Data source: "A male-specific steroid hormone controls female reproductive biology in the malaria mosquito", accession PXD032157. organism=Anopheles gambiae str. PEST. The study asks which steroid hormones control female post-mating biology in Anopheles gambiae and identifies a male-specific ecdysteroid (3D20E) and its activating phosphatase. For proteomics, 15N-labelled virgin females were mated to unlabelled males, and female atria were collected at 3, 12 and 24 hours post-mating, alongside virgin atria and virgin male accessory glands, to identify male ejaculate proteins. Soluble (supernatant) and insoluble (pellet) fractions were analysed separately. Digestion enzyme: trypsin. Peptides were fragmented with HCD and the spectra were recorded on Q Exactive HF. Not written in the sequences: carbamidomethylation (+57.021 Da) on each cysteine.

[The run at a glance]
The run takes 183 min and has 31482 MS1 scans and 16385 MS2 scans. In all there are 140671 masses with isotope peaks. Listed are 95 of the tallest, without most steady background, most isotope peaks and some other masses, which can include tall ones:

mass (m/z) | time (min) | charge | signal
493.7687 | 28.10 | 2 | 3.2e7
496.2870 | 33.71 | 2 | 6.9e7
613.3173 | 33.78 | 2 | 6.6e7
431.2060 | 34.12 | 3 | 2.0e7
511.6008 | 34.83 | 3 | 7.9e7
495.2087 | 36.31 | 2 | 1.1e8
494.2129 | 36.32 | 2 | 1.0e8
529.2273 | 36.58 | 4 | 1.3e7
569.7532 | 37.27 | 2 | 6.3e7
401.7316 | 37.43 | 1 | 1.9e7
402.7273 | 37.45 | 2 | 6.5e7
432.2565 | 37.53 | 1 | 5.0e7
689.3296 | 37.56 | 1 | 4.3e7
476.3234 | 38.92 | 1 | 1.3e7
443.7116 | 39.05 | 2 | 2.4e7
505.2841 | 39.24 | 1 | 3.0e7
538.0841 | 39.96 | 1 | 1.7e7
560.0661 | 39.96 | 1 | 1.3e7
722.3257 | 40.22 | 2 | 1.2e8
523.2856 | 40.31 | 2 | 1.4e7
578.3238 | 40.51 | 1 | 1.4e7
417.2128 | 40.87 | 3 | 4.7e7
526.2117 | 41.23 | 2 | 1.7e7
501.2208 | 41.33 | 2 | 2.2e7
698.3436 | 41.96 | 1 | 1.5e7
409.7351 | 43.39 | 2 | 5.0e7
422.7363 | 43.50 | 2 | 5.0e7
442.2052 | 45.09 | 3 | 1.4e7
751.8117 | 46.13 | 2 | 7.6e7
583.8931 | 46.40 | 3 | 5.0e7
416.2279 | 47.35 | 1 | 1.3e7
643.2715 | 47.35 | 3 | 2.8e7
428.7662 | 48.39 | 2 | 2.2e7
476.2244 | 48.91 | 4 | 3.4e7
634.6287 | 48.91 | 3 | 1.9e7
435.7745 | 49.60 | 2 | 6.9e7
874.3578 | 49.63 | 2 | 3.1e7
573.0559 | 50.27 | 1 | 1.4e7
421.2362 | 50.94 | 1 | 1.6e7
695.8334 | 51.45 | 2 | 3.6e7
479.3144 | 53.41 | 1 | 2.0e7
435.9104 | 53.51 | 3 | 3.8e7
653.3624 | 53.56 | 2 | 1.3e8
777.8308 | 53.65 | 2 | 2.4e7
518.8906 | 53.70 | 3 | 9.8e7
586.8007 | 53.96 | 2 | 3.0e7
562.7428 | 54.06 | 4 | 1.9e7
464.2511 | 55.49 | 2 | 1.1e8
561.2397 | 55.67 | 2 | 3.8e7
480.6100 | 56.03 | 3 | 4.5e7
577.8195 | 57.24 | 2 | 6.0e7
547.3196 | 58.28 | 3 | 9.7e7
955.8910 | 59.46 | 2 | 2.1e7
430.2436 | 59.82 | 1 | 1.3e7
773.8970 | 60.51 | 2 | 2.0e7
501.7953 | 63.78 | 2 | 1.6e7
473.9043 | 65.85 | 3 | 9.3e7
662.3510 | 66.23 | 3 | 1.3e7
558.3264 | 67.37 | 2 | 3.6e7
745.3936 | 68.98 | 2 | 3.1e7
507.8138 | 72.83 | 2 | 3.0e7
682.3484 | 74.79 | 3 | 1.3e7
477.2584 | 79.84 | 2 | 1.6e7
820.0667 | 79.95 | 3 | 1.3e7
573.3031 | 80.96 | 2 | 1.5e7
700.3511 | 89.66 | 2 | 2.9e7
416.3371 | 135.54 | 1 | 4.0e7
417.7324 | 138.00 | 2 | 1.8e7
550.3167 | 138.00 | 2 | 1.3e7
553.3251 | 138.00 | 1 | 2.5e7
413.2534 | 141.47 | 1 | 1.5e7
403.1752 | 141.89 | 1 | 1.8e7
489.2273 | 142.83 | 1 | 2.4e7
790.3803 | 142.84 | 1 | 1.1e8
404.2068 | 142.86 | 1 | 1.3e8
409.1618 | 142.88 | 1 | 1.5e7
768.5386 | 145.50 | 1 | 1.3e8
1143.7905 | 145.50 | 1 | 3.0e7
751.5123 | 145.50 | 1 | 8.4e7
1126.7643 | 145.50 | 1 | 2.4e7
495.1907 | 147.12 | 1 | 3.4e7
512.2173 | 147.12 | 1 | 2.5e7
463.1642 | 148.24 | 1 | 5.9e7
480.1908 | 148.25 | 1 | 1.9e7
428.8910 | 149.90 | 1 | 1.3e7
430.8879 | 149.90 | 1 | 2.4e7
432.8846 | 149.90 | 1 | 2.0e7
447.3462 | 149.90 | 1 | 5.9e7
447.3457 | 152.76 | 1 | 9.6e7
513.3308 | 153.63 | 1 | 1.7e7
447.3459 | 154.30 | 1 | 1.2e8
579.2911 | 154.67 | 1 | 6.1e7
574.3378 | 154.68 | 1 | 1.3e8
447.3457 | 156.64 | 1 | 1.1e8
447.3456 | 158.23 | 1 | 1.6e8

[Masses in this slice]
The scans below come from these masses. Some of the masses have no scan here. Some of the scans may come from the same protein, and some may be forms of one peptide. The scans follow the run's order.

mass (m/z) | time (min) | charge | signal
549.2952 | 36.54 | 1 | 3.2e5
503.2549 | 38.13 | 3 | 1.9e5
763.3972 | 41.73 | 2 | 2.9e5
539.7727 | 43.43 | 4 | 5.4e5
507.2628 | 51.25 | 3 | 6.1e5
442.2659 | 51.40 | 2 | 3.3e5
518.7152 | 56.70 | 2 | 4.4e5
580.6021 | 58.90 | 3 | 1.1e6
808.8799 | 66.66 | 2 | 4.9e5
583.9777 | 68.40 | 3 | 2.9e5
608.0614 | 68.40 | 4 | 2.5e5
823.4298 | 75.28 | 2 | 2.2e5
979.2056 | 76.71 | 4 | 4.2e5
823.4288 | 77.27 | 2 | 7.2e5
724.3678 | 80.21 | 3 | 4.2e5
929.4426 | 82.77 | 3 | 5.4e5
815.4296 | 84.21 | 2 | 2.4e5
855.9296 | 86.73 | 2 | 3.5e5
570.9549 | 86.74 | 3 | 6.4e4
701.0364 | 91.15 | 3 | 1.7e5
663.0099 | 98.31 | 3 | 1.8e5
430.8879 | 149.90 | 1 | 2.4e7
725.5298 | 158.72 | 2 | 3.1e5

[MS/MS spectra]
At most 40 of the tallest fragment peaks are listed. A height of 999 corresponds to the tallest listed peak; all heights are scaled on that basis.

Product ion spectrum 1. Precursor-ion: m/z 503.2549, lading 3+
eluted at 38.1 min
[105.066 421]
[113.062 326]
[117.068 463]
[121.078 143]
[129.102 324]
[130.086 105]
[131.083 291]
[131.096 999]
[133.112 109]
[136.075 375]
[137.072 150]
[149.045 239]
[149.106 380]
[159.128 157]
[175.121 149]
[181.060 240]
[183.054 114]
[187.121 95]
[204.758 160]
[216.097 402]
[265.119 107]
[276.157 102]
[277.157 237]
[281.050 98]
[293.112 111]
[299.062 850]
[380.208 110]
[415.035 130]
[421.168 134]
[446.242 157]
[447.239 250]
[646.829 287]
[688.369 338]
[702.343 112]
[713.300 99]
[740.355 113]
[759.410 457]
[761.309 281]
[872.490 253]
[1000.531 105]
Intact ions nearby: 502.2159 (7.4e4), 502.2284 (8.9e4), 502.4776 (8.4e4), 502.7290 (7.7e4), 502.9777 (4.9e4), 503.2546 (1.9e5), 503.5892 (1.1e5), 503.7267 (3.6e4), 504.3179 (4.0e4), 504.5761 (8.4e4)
Call: SQYEQLAE[Methyl]QNRK (doubtful, 20%) / SQYEQLAEQNR[Methyl]K (doubtful, 15%)
These differ only in where the modification sits.
Source protein: Keratin, type I cytoskeletal 10 (KRT10, P13645, Homo sapiens) (or a close relative), a common contaminant, if the peptide is right
Explained peaks for the first candidate: 129.102 (y1-H2O), 130.086 (y1-NH3), 136.075 (Imm-Y), 216.097 (b2), 380.208 (y6++), 421.168 (int QYE), 646.829 (y10++), 688.369 (y5), 702.343 (y11-NH3++), 759.410 (y6), 872.490 (y7)

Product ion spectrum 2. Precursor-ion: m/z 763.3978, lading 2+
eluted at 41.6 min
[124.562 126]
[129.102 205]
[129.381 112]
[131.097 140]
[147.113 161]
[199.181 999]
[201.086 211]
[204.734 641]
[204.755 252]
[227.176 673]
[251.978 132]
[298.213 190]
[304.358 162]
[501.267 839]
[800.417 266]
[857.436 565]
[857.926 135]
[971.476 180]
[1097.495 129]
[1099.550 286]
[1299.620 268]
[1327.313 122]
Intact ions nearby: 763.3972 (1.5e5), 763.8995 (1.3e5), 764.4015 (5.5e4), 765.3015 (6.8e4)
Call: IIAEGANGPTTPAADK (confident, 99%)
Source protein: Glutamate dehydrogenase (1275909, Q7PPE1)
Explained peaks: 129.102 (y1-H2O), 147.113 (y1), 199.181 (a2), 201.086 (int AE), 227.176 (b2), 298.213 (b3), 501.267 (y5), 800.417 (y8), 857.436 (y9), 971.476 (y10), 1299.620 (y14)

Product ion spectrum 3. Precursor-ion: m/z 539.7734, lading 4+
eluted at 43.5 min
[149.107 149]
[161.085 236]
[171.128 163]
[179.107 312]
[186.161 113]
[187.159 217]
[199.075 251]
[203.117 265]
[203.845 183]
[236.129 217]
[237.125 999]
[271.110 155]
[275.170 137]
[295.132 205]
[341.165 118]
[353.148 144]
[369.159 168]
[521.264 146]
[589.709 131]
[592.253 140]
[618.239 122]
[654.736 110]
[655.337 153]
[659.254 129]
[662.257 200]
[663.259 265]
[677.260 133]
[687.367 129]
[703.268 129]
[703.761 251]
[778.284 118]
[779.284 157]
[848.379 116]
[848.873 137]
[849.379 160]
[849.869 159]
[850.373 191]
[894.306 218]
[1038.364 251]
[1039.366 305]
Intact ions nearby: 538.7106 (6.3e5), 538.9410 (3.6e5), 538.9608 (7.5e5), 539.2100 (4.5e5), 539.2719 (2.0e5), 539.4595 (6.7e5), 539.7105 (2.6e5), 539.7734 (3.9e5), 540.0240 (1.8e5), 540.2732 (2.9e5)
Call: M[Oxidation]REIVHLQTGQCGNQIGAK (tentative, 60%)
Source protein: Tubulin beta chain (A0A1S4GYS5), if the peptide is right
Explained peaks: 275.170 (y3), 655.337 (b11++), 687.367 (y7)

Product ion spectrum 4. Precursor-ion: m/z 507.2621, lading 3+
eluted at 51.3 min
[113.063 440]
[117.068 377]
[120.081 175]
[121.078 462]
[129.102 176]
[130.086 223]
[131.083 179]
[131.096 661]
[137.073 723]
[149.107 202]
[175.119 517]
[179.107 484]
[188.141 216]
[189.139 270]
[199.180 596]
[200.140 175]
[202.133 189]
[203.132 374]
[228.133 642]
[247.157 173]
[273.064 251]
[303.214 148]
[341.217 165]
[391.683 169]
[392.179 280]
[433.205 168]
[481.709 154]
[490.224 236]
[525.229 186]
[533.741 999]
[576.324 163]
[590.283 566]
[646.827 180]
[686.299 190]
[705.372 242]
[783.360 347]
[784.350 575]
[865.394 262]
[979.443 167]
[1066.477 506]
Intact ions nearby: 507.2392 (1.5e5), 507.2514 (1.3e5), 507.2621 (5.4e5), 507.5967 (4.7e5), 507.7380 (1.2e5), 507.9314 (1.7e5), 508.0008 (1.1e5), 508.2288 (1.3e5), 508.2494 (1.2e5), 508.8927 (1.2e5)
Call: GGILISNCECLKR (confident, 99%)
Source protein: Ultrahigh sulfur keratin-associated protein (A0A903XN91)
Explained peaks: 175.119 (y1), 200.140 (a3), 228.133 (b3), 303.214 (y2), 341.217 (b4), 433.205 (y6++), 481.709 (y7-NH3++), 490.224 (y7++), 525.229 (y8-NH3++), 533.741 (y8++), 576.324 (y4), 590.283 (y9++), 646.827 (y10++), 705.372 (y5), 865.394 (y6), 979.443 (y7), 1066.477 (y8)

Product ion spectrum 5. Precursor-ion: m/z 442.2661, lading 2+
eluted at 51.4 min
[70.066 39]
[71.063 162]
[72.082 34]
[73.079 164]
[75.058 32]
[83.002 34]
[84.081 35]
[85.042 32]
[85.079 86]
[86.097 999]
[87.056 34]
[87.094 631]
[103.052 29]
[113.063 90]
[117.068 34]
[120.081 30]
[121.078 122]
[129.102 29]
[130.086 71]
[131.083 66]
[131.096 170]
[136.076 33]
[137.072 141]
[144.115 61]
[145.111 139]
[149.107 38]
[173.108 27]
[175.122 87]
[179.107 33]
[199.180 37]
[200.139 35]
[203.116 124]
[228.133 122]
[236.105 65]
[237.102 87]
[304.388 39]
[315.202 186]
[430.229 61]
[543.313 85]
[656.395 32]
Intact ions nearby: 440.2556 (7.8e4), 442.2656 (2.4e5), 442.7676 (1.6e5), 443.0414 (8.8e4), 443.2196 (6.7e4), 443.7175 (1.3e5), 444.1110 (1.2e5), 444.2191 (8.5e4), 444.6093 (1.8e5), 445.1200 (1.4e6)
Call: GGIIIDPAK (confident, 99%)
Source protein: Glutamate dehydrogenase (1275909, Q7PPE1)
Explained peaks: 70.066 (Imm-P), 84.081 (Imm-K-NH3), 86.097 (Imm-L/I), 87.056 (a2), 129.102 (y1-H2O), 130.086 (y1-NH3), 200.139 (a3), 228.133 (b3), 315.202 (y3), 430.229 (y4), 543.313 (y5), 656.395 (y6)

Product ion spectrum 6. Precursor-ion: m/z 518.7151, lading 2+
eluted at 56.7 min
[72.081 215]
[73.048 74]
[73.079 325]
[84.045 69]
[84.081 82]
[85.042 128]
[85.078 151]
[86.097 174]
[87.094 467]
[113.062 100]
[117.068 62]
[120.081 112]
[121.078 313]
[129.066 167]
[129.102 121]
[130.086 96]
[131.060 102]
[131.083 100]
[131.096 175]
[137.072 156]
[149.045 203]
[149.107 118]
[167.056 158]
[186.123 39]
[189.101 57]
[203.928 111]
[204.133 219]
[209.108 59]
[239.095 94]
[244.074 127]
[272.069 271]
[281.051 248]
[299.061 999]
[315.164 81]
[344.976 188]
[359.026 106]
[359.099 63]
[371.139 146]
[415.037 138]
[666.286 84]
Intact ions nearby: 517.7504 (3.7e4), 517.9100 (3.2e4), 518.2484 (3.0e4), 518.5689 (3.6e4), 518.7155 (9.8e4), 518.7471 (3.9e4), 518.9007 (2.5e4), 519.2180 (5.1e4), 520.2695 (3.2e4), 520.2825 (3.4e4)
Call: [Gln->pyro-Glu]-QCVM[Oxidation]WEGK (fairly confident, 85%)
Source protein: AGAP009360-PA (AgaP_AGAP009360, Q7QGE0)
Explained peaks: 72.081 (Imm-V), 84.045 (a1), 84.081 (Imm-K-NH3), 129.102 (y1-H2O), 130.086 (y1-NH3), 186.123 (y2-H2O), 204.133 (y2), 244.074 (a2), 272.069 (b2), 315.164 (y3-H2O), 371.139 (b3), 666.286 (y5)

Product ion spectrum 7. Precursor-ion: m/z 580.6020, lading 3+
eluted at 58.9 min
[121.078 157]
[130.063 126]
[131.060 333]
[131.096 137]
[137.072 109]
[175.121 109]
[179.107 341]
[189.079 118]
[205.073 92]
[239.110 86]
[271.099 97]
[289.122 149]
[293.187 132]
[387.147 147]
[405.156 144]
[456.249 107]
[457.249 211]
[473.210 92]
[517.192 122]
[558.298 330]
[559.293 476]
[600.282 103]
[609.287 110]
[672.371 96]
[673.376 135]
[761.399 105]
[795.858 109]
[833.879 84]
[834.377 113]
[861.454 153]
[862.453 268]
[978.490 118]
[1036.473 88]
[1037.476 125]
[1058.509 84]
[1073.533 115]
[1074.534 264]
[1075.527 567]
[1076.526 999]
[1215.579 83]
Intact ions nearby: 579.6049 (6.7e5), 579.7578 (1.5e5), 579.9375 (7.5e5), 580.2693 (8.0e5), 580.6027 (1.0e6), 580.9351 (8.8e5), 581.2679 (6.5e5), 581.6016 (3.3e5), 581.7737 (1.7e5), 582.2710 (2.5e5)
Call: ACQICEDKLVEDMK isolated at M+1 (doubtful, 30%)
Source protein: glutamate dehydrogenase [NAD(P)(+)] (1274510, F5HLM0), if the peptide is right
Explained peaks: 473.210 (b4), 600.282 (b10-H2O++), 609.287 (b10++), 834.377 (y13++)

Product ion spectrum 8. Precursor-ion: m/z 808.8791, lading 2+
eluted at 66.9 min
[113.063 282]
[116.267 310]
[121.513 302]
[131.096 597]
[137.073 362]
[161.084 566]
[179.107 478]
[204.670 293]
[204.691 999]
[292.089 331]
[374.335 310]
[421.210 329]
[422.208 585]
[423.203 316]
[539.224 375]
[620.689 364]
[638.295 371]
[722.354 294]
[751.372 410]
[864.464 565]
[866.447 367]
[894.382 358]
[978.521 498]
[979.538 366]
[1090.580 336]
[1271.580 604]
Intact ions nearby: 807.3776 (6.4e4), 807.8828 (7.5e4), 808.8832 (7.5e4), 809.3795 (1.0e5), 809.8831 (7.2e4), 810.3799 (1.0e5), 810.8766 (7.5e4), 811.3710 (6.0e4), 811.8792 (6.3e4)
Call: unidentified

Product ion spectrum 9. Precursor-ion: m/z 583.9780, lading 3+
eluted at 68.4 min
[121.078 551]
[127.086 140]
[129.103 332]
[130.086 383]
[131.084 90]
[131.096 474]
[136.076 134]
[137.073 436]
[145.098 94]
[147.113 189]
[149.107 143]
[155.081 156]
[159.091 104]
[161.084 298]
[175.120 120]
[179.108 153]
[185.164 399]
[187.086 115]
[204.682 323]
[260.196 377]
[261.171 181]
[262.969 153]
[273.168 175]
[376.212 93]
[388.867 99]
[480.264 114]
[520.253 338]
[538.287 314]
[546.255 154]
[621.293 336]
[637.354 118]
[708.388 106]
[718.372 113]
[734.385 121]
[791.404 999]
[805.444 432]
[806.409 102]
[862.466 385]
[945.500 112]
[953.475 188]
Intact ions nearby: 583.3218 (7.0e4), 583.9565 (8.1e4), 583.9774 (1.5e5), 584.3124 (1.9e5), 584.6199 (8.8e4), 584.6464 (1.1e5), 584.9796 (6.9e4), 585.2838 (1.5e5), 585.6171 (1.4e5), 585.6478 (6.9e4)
Call: TRFDTLGPGPAVYDLK (confident, 99%)
Source protein: AGAP001620-PA (1281554, Q7PXV7)
Explained peaks: 127.086 (int GP-CO), 129.103 (y1-H2O), 130.086 (y1-NH3), 136.076 (Imm-Y), 147.113 (y1), 155.081 (int GP), 179.108 (y3-H2O++), 260.196 (y2), 480.264 (y9++), 520.253 (b4), 538.287 (y4), 546.255 (int PAVYD), 621.293 (b5), 637.354 (y5), 708.388 (y6), 734.385 (b6), 791.404 (b7), 805.444 (y7), 862.466 (y8)

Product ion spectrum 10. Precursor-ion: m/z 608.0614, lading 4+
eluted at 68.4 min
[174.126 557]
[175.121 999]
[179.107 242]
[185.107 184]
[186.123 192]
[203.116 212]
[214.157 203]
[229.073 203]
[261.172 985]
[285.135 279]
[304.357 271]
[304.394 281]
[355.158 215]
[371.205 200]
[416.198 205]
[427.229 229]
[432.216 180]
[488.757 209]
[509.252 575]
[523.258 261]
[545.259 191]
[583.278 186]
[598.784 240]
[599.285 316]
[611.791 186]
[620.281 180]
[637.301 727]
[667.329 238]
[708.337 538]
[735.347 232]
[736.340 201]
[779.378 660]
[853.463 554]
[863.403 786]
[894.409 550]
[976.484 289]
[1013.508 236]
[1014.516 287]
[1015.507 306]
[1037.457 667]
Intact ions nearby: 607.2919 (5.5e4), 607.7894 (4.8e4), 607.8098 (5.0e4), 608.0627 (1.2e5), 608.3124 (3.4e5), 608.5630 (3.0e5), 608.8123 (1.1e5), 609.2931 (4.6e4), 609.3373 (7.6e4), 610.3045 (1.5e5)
Call: QLFHPEQLITGKE[Methyl]DAANNYAR (tentative, 40%)
Source protein: Tubulin alpha chain (AgaP_AGAP010971, Q7PSI5), if the peptide is right
Explained peaks: 175.121 (y1), 186.123 (int GK), 214.157 (a2), 285.135 (int FH), 355.158 (int PEQ), 371.205 (b3-H2O), 509.252 (b4-NH3), 523.258 (y4), 583.278 (y10++), 611.791 (y11++), 620.281 (y5-NH3), 637.301 (y5), 708.337 (y6), 735.347 (b6-NH3), 779.378 (y7), 863.403 (b7-NH3), 894.409 (y8), 976.484 (b8-NH3), 1037.457 (y9)

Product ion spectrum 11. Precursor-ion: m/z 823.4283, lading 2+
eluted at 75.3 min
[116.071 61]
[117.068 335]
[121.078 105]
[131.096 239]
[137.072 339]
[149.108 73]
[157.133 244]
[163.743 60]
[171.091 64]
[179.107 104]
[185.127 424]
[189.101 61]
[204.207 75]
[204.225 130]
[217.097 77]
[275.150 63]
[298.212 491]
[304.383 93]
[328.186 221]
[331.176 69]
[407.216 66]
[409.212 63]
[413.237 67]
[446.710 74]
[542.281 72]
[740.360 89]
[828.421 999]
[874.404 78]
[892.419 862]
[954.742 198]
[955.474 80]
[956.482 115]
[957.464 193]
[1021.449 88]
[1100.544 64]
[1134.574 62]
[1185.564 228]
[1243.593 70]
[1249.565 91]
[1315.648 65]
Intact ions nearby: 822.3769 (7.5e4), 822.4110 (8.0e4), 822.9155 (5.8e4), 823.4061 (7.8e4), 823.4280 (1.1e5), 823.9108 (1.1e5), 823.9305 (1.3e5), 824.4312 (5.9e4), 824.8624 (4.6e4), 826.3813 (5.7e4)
Call: AILVDLEPGTM[Oxidation]D[Methyl]SVR (doubtful, 30%) / AILVDLEPGTM[Oxidation]DSVR[Methyl] (doubtful, 5%)
These differ only in where the modification sits.
Source protein: Tubulin beta chain (A0A1S4GYS5), if the peptide is right
Explained peaks for the first candidate: 157.133 (a2), 185.127 (b2), 298.212 (b3), 328.186 (int LVD), 446.710 (y8++), 828.421 (y8-CH4SO), 874.404 (y8-H2O), 892.419 (y8), 1021.449 (y9), 1185.564 (y11-CH4SO), 1249.565 (y11)

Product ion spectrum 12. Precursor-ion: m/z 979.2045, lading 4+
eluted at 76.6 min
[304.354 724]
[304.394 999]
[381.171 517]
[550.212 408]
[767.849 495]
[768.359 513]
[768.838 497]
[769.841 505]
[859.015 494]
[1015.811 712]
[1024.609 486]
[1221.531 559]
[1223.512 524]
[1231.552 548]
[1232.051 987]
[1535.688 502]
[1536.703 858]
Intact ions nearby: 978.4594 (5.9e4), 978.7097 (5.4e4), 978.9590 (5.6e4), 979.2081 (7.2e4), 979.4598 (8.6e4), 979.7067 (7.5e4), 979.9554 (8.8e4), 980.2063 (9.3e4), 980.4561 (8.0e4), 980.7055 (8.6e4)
Call: no confident match

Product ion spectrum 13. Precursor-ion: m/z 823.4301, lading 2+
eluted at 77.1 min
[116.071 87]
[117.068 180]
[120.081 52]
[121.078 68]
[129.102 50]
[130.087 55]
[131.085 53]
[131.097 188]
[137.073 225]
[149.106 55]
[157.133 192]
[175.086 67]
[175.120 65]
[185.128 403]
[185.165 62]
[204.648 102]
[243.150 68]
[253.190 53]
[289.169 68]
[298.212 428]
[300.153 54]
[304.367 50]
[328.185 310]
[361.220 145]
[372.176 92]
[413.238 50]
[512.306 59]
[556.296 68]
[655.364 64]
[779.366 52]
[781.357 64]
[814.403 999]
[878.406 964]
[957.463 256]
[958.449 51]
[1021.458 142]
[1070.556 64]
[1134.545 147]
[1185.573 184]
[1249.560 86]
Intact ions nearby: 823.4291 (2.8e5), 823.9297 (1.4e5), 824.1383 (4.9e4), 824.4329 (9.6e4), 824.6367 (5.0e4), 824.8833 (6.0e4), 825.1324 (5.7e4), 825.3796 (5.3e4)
Call: AILVDLE[Methyl]PGTM[Oxidation]DSVR (fairly confident, 90%)
Source protein: Tubulin beta chain (A0A1S4GYS5)
Explained peaks: 157.133 (a2), 175.120 (y1), 185.128 (b2), 298.212 (b3), 328.185 (int LVD), 361.220 (y3), 372.176 (int DLE[Methyl]), 512.306 (b5), 781.357 (y7), 814.403 (y8-CH4SO), 878.406 (y8), 957.463 (y9-CH4SO), 1021.458 (y9), 1134.545 (y10), 1185.573 (y11-CH4SO), 1249.560 (y11)

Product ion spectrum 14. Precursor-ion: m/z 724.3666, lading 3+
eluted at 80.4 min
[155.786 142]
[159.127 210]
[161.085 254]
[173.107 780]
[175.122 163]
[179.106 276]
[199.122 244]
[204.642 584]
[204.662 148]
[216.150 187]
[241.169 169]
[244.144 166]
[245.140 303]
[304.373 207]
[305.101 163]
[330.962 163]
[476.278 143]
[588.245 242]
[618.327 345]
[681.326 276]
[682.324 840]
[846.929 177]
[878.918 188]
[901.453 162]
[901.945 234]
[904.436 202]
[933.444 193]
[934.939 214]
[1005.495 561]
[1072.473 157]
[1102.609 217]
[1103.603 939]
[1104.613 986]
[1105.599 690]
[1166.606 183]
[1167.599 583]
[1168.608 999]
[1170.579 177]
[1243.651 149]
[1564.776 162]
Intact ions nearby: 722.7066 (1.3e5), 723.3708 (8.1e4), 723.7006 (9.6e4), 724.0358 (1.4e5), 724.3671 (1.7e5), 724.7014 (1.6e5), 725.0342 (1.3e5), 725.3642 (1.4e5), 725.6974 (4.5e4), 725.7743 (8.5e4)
Call: unassigned

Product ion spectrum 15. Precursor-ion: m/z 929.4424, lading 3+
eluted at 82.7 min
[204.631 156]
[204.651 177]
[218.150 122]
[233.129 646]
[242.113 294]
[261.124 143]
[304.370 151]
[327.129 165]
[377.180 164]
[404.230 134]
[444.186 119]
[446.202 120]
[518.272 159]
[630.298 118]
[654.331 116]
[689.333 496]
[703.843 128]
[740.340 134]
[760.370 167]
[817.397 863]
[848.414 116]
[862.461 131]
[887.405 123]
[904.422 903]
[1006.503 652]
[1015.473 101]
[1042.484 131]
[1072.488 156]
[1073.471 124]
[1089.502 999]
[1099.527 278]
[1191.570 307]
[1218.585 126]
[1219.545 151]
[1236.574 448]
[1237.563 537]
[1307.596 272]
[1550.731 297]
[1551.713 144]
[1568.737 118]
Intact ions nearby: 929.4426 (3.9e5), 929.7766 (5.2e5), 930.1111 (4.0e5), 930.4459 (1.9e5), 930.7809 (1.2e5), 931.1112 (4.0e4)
Call: SGPYGQLFRPDNFAFGQSGAGNNWAK (confident, 99%)
Source protein: Tubulin beta chain (A0A1S4GYS5)
Explained peaks: 218.150 (y2), 233.129 (int PY-CO), 242.113 (b3), 261.124 (int PY), 327.129 (int PDN), 404.230 (y3), 444.186 (b5-H2O), 446.202 (int PYGQ), 518.272 (y4), 689.333 (y6), 740.340 (b13++), 760.370 (y7), 817.397 (y8), 887.405 (y9-NH3), 904.422 (y9), 1006.503 (b9), 1042.484 (y19++), 1072.488 (y11-NH3), 1089.502 (y11), 1191.570 (y22++), 1218.585 (b11), 1219.545 (y12-NH3), 1236.574 (y12), 1307.596 (y13), 1550.731 (b14), 1551.713 (y15-NH3), 1568.737 (y15)

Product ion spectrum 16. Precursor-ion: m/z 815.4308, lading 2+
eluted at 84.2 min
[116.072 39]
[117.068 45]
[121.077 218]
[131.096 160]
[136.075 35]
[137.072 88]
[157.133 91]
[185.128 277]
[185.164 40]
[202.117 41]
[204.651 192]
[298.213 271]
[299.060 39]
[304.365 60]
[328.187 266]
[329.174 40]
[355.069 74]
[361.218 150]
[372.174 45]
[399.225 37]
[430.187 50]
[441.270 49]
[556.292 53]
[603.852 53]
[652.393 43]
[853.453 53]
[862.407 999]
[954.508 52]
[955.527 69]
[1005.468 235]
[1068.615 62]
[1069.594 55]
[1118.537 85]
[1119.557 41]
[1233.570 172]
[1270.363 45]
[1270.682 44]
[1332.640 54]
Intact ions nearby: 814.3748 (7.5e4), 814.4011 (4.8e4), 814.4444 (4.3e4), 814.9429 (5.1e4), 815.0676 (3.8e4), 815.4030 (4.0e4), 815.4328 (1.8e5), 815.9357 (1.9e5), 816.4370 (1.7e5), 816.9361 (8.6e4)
Against scan 13, the neutral mass is about 16.00 Da lighter. Recurring here: that scan's b2, b3 and y3. Moved by the same mass: scan 13's y8 to 862.407, y9 to 1005.468, y10 to 1118.537, y11 to 1233.570.
Call: AILVDLE[Methyl]PGTMDSVR (fairly confident, 90%)
Source protein: Tubulin beta chain (A0A1S4GYS5)
Explained peaks: 157.133 (a2), 185.128 (b2), 298.213 (b3), 328.187 (int LVD), 361.218 (y3), 372.174 (int DLE[Methyl]), 441.270 (int ILVD), 862.407 (y8), 1005.468 (y9), 1118.537 (y10), 1233.570 (y11), 1332.640 (y12)

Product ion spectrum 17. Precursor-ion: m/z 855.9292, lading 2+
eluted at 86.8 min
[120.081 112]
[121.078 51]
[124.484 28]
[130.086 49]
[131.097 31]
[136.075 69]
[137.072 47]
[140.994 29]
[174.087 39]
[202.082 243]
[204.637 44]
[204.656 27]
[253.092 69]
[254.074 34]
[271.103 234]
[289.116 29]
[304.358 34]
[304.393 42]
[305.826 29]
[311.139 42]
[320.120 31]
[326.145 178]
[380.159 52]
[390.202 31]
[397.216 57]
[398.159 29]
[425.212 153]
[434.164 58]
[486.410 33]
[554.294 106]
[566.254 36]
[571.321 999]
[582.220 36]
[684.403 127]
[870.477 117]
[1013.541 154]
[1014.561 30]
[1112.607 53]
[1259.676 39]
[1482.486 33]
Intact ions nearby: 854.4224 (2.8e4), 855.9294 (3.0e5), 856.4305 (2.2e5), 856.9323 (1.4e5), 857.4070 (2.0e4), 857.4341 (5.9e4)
Call: NSSYFVE[Methyl]WIPNNVK (fairly confident, 90%)
Source protein: Tubulin beta chain (A0A1S4GYS5)
Explained peaks: 120.081 (Imm-F), 130.086 (y1-NH3), 136.075 (Imm-Y), 174.087 (a2), 202.082 (b2), 271.103 (b3-H2O), 289.116 (b3), 311.139 (int YF), 326.145 (int PNN), 390.202 (int FVE[Methyl]), 425.212 (int PNNV), 434.164 (b4-H2O), 554.294 (y5-NH3), 571.321 (y5), 582.220 (b5-NH3), 684.403 (y6), 870.477 (y7), 1013.541 (y8), 1112.607 (y9), 1259.676 (y10)

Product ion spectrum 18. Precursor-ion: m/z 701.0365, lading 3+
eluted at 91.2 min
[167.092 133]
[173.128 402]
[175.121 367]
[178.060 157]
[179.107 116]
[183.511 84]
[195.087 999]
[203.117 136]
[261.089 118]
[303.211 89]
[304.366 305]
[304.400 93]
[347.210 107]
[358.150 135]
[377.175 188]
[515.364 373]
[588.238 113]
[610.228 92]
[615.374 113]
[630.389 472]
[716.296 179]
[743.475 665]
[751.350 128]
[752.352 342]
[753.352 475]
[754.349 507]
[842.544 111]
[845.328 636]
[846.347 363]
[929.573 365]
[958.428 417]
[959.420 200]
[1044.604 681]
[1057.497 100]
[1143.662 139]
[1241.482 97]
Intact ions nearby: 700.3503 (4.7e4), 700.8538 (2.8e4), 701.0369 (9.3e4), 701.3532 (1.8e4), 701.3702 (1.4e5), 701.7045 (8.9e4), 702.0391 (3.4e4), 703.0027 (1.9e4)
Call: GHYTEGAELVDSVLDIVRK (confident, 99%)
Source protein: Tubulin beta chain (A0A1S4GYS5)
Explained peaks: 167.092 (a2), 195.087 (b2), 303.211 (y2), 358.150 (b3), 515.364 (y4), 588.238 (b5), 630.389 (y5), 716.296 (b7), 743.475 (y6), 842.544 (y7), 845.328 (b8), 929.573 (y8), 958.428 (b9), 1044.604 (y9), 1057.497 (b10), 1143.662 (y10)

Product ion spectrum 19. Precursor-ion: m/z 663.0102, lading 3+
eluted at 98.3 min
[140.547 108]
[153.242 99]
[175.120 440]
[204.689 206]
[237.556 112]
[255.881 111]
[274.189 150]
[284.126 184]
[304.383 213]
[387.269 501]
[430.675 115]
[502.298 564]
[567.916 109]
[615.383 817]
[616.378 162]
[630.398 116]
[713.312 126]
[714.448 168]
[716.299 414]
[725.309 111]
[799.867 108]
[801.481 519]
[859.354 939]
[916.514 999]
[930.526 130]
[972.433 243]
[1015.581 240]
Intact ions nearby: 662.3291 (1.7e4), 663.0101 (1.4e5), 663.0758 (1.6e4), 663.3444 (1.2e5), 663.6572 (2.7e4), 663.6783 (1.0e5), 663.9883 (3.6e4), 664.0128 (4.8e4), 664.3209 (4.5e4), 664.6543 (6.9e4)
Call: no peptide assigned

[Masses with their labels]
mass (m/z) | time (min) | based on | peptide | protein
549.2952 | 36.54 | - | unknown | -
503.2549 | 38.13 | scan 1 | SQYEQLAE[Methyl]QNRK (only a guess) | KRT10 of Homo sapiens (or a close relative), a contaminant, if the peptide is right
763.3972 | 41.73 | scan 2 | IIAEGANGPTTPAADK | Glutamate dehydrogenase (Q7PPE1)
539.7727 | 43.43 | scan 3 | M[Oxidation]REIVHLQTGQCGNQIGAK (uncertain) | Tubulin beta chain (A0A1S4GYS5), if the peptide is right
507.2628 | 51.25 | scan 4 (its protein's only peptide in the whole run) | GGILISNCECLKR | Ultrahigh sulfur keratin-associated protein (A0A903XN91) (rests on one peptide)
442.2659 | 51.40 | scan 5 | GGIIIDPAK | Glutamate dehydrogenase (Q7PPE1)
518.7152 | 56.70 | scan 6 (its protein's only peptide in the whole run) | [Gln->pyro-Glu]-QCVM[Oxidation]WEGK | AGAP009360-PA (Q7QGE0) (rests on one peptide)
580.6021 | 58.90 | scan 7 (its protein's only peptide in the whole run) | ACQICEDKLVEDMK isolated at M+1 (only a guess) | glutamate dehydrogenase [NAD(P)(+)] (F5HLM0), if the peptide is right (rests on one peptide)
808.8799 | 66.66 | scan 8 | unknown | -
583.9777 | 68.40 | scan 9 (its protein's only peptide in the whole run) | TRFDTLGPGPAVYDLK | AGAP001620-PA (Q7PXV7) (rests on one peptide)
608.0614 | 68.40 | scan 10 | QLFHPEQLITGKE[Methyl]DAANNYAR (only a guess) | Tubulin alpha chain (Q7PSI5), if the peptide is right
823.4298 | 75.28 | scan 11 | AILVDLEPGTM[Oxidation]D[Methyl]SVR (only a guess) | Tubulin beta chain (A0A1S4GYS5), if the peptide is right
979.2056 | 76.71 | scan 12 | unknown | -
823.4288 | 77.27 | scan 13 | AILVDLE[Methyl]PGTM[Oxidation]DSVR | Tubulin beta chain (A0A1S4GYS5)
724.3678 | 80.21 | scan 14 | unknown | -
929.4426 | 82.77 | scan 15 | SGPYGQLFRPDNFAFGQSGAGNNWAK | Tubulin beta chain (A0A1S4GYS5)
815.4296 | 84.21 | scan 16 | AILVDLE[Methyl]PGTMDSVR | Tubulin beta chain (A0A1S4GYS5)
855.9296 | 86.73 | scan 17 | NSSYFVE[Methyl]WIPNNVK | Tubulin beta chain (A0A1S4GYS5)
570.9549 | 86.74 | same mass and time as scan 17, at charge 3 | NSSYFVE[Methyl]WIPNNVK | Tubulin beta chain (A0A1S4GYS5)
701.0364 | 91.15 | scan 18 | GHYTEGAELVDSVLDIVRK | Tubulin beta chain (A0A1S4GYS5)
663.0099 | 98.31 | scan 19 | unknown | -
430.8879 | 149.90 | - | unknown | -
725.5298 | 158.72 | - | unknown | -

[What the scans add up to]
- Scans 2 and 5: 2 peptides of Glutamate dehydrogenase (1275909, Q7PPE1). These scans cover residues 153-161 and 369-384 of its 522 residues.
- Scans 13, 15, 16, 17 and 18: 4 peptides of Tubulin beta chain (A0A1S4GYS5). These scans cover residues 64-123 and 338-351 of its 446 residues. Scans 3 and 11 may belong here too.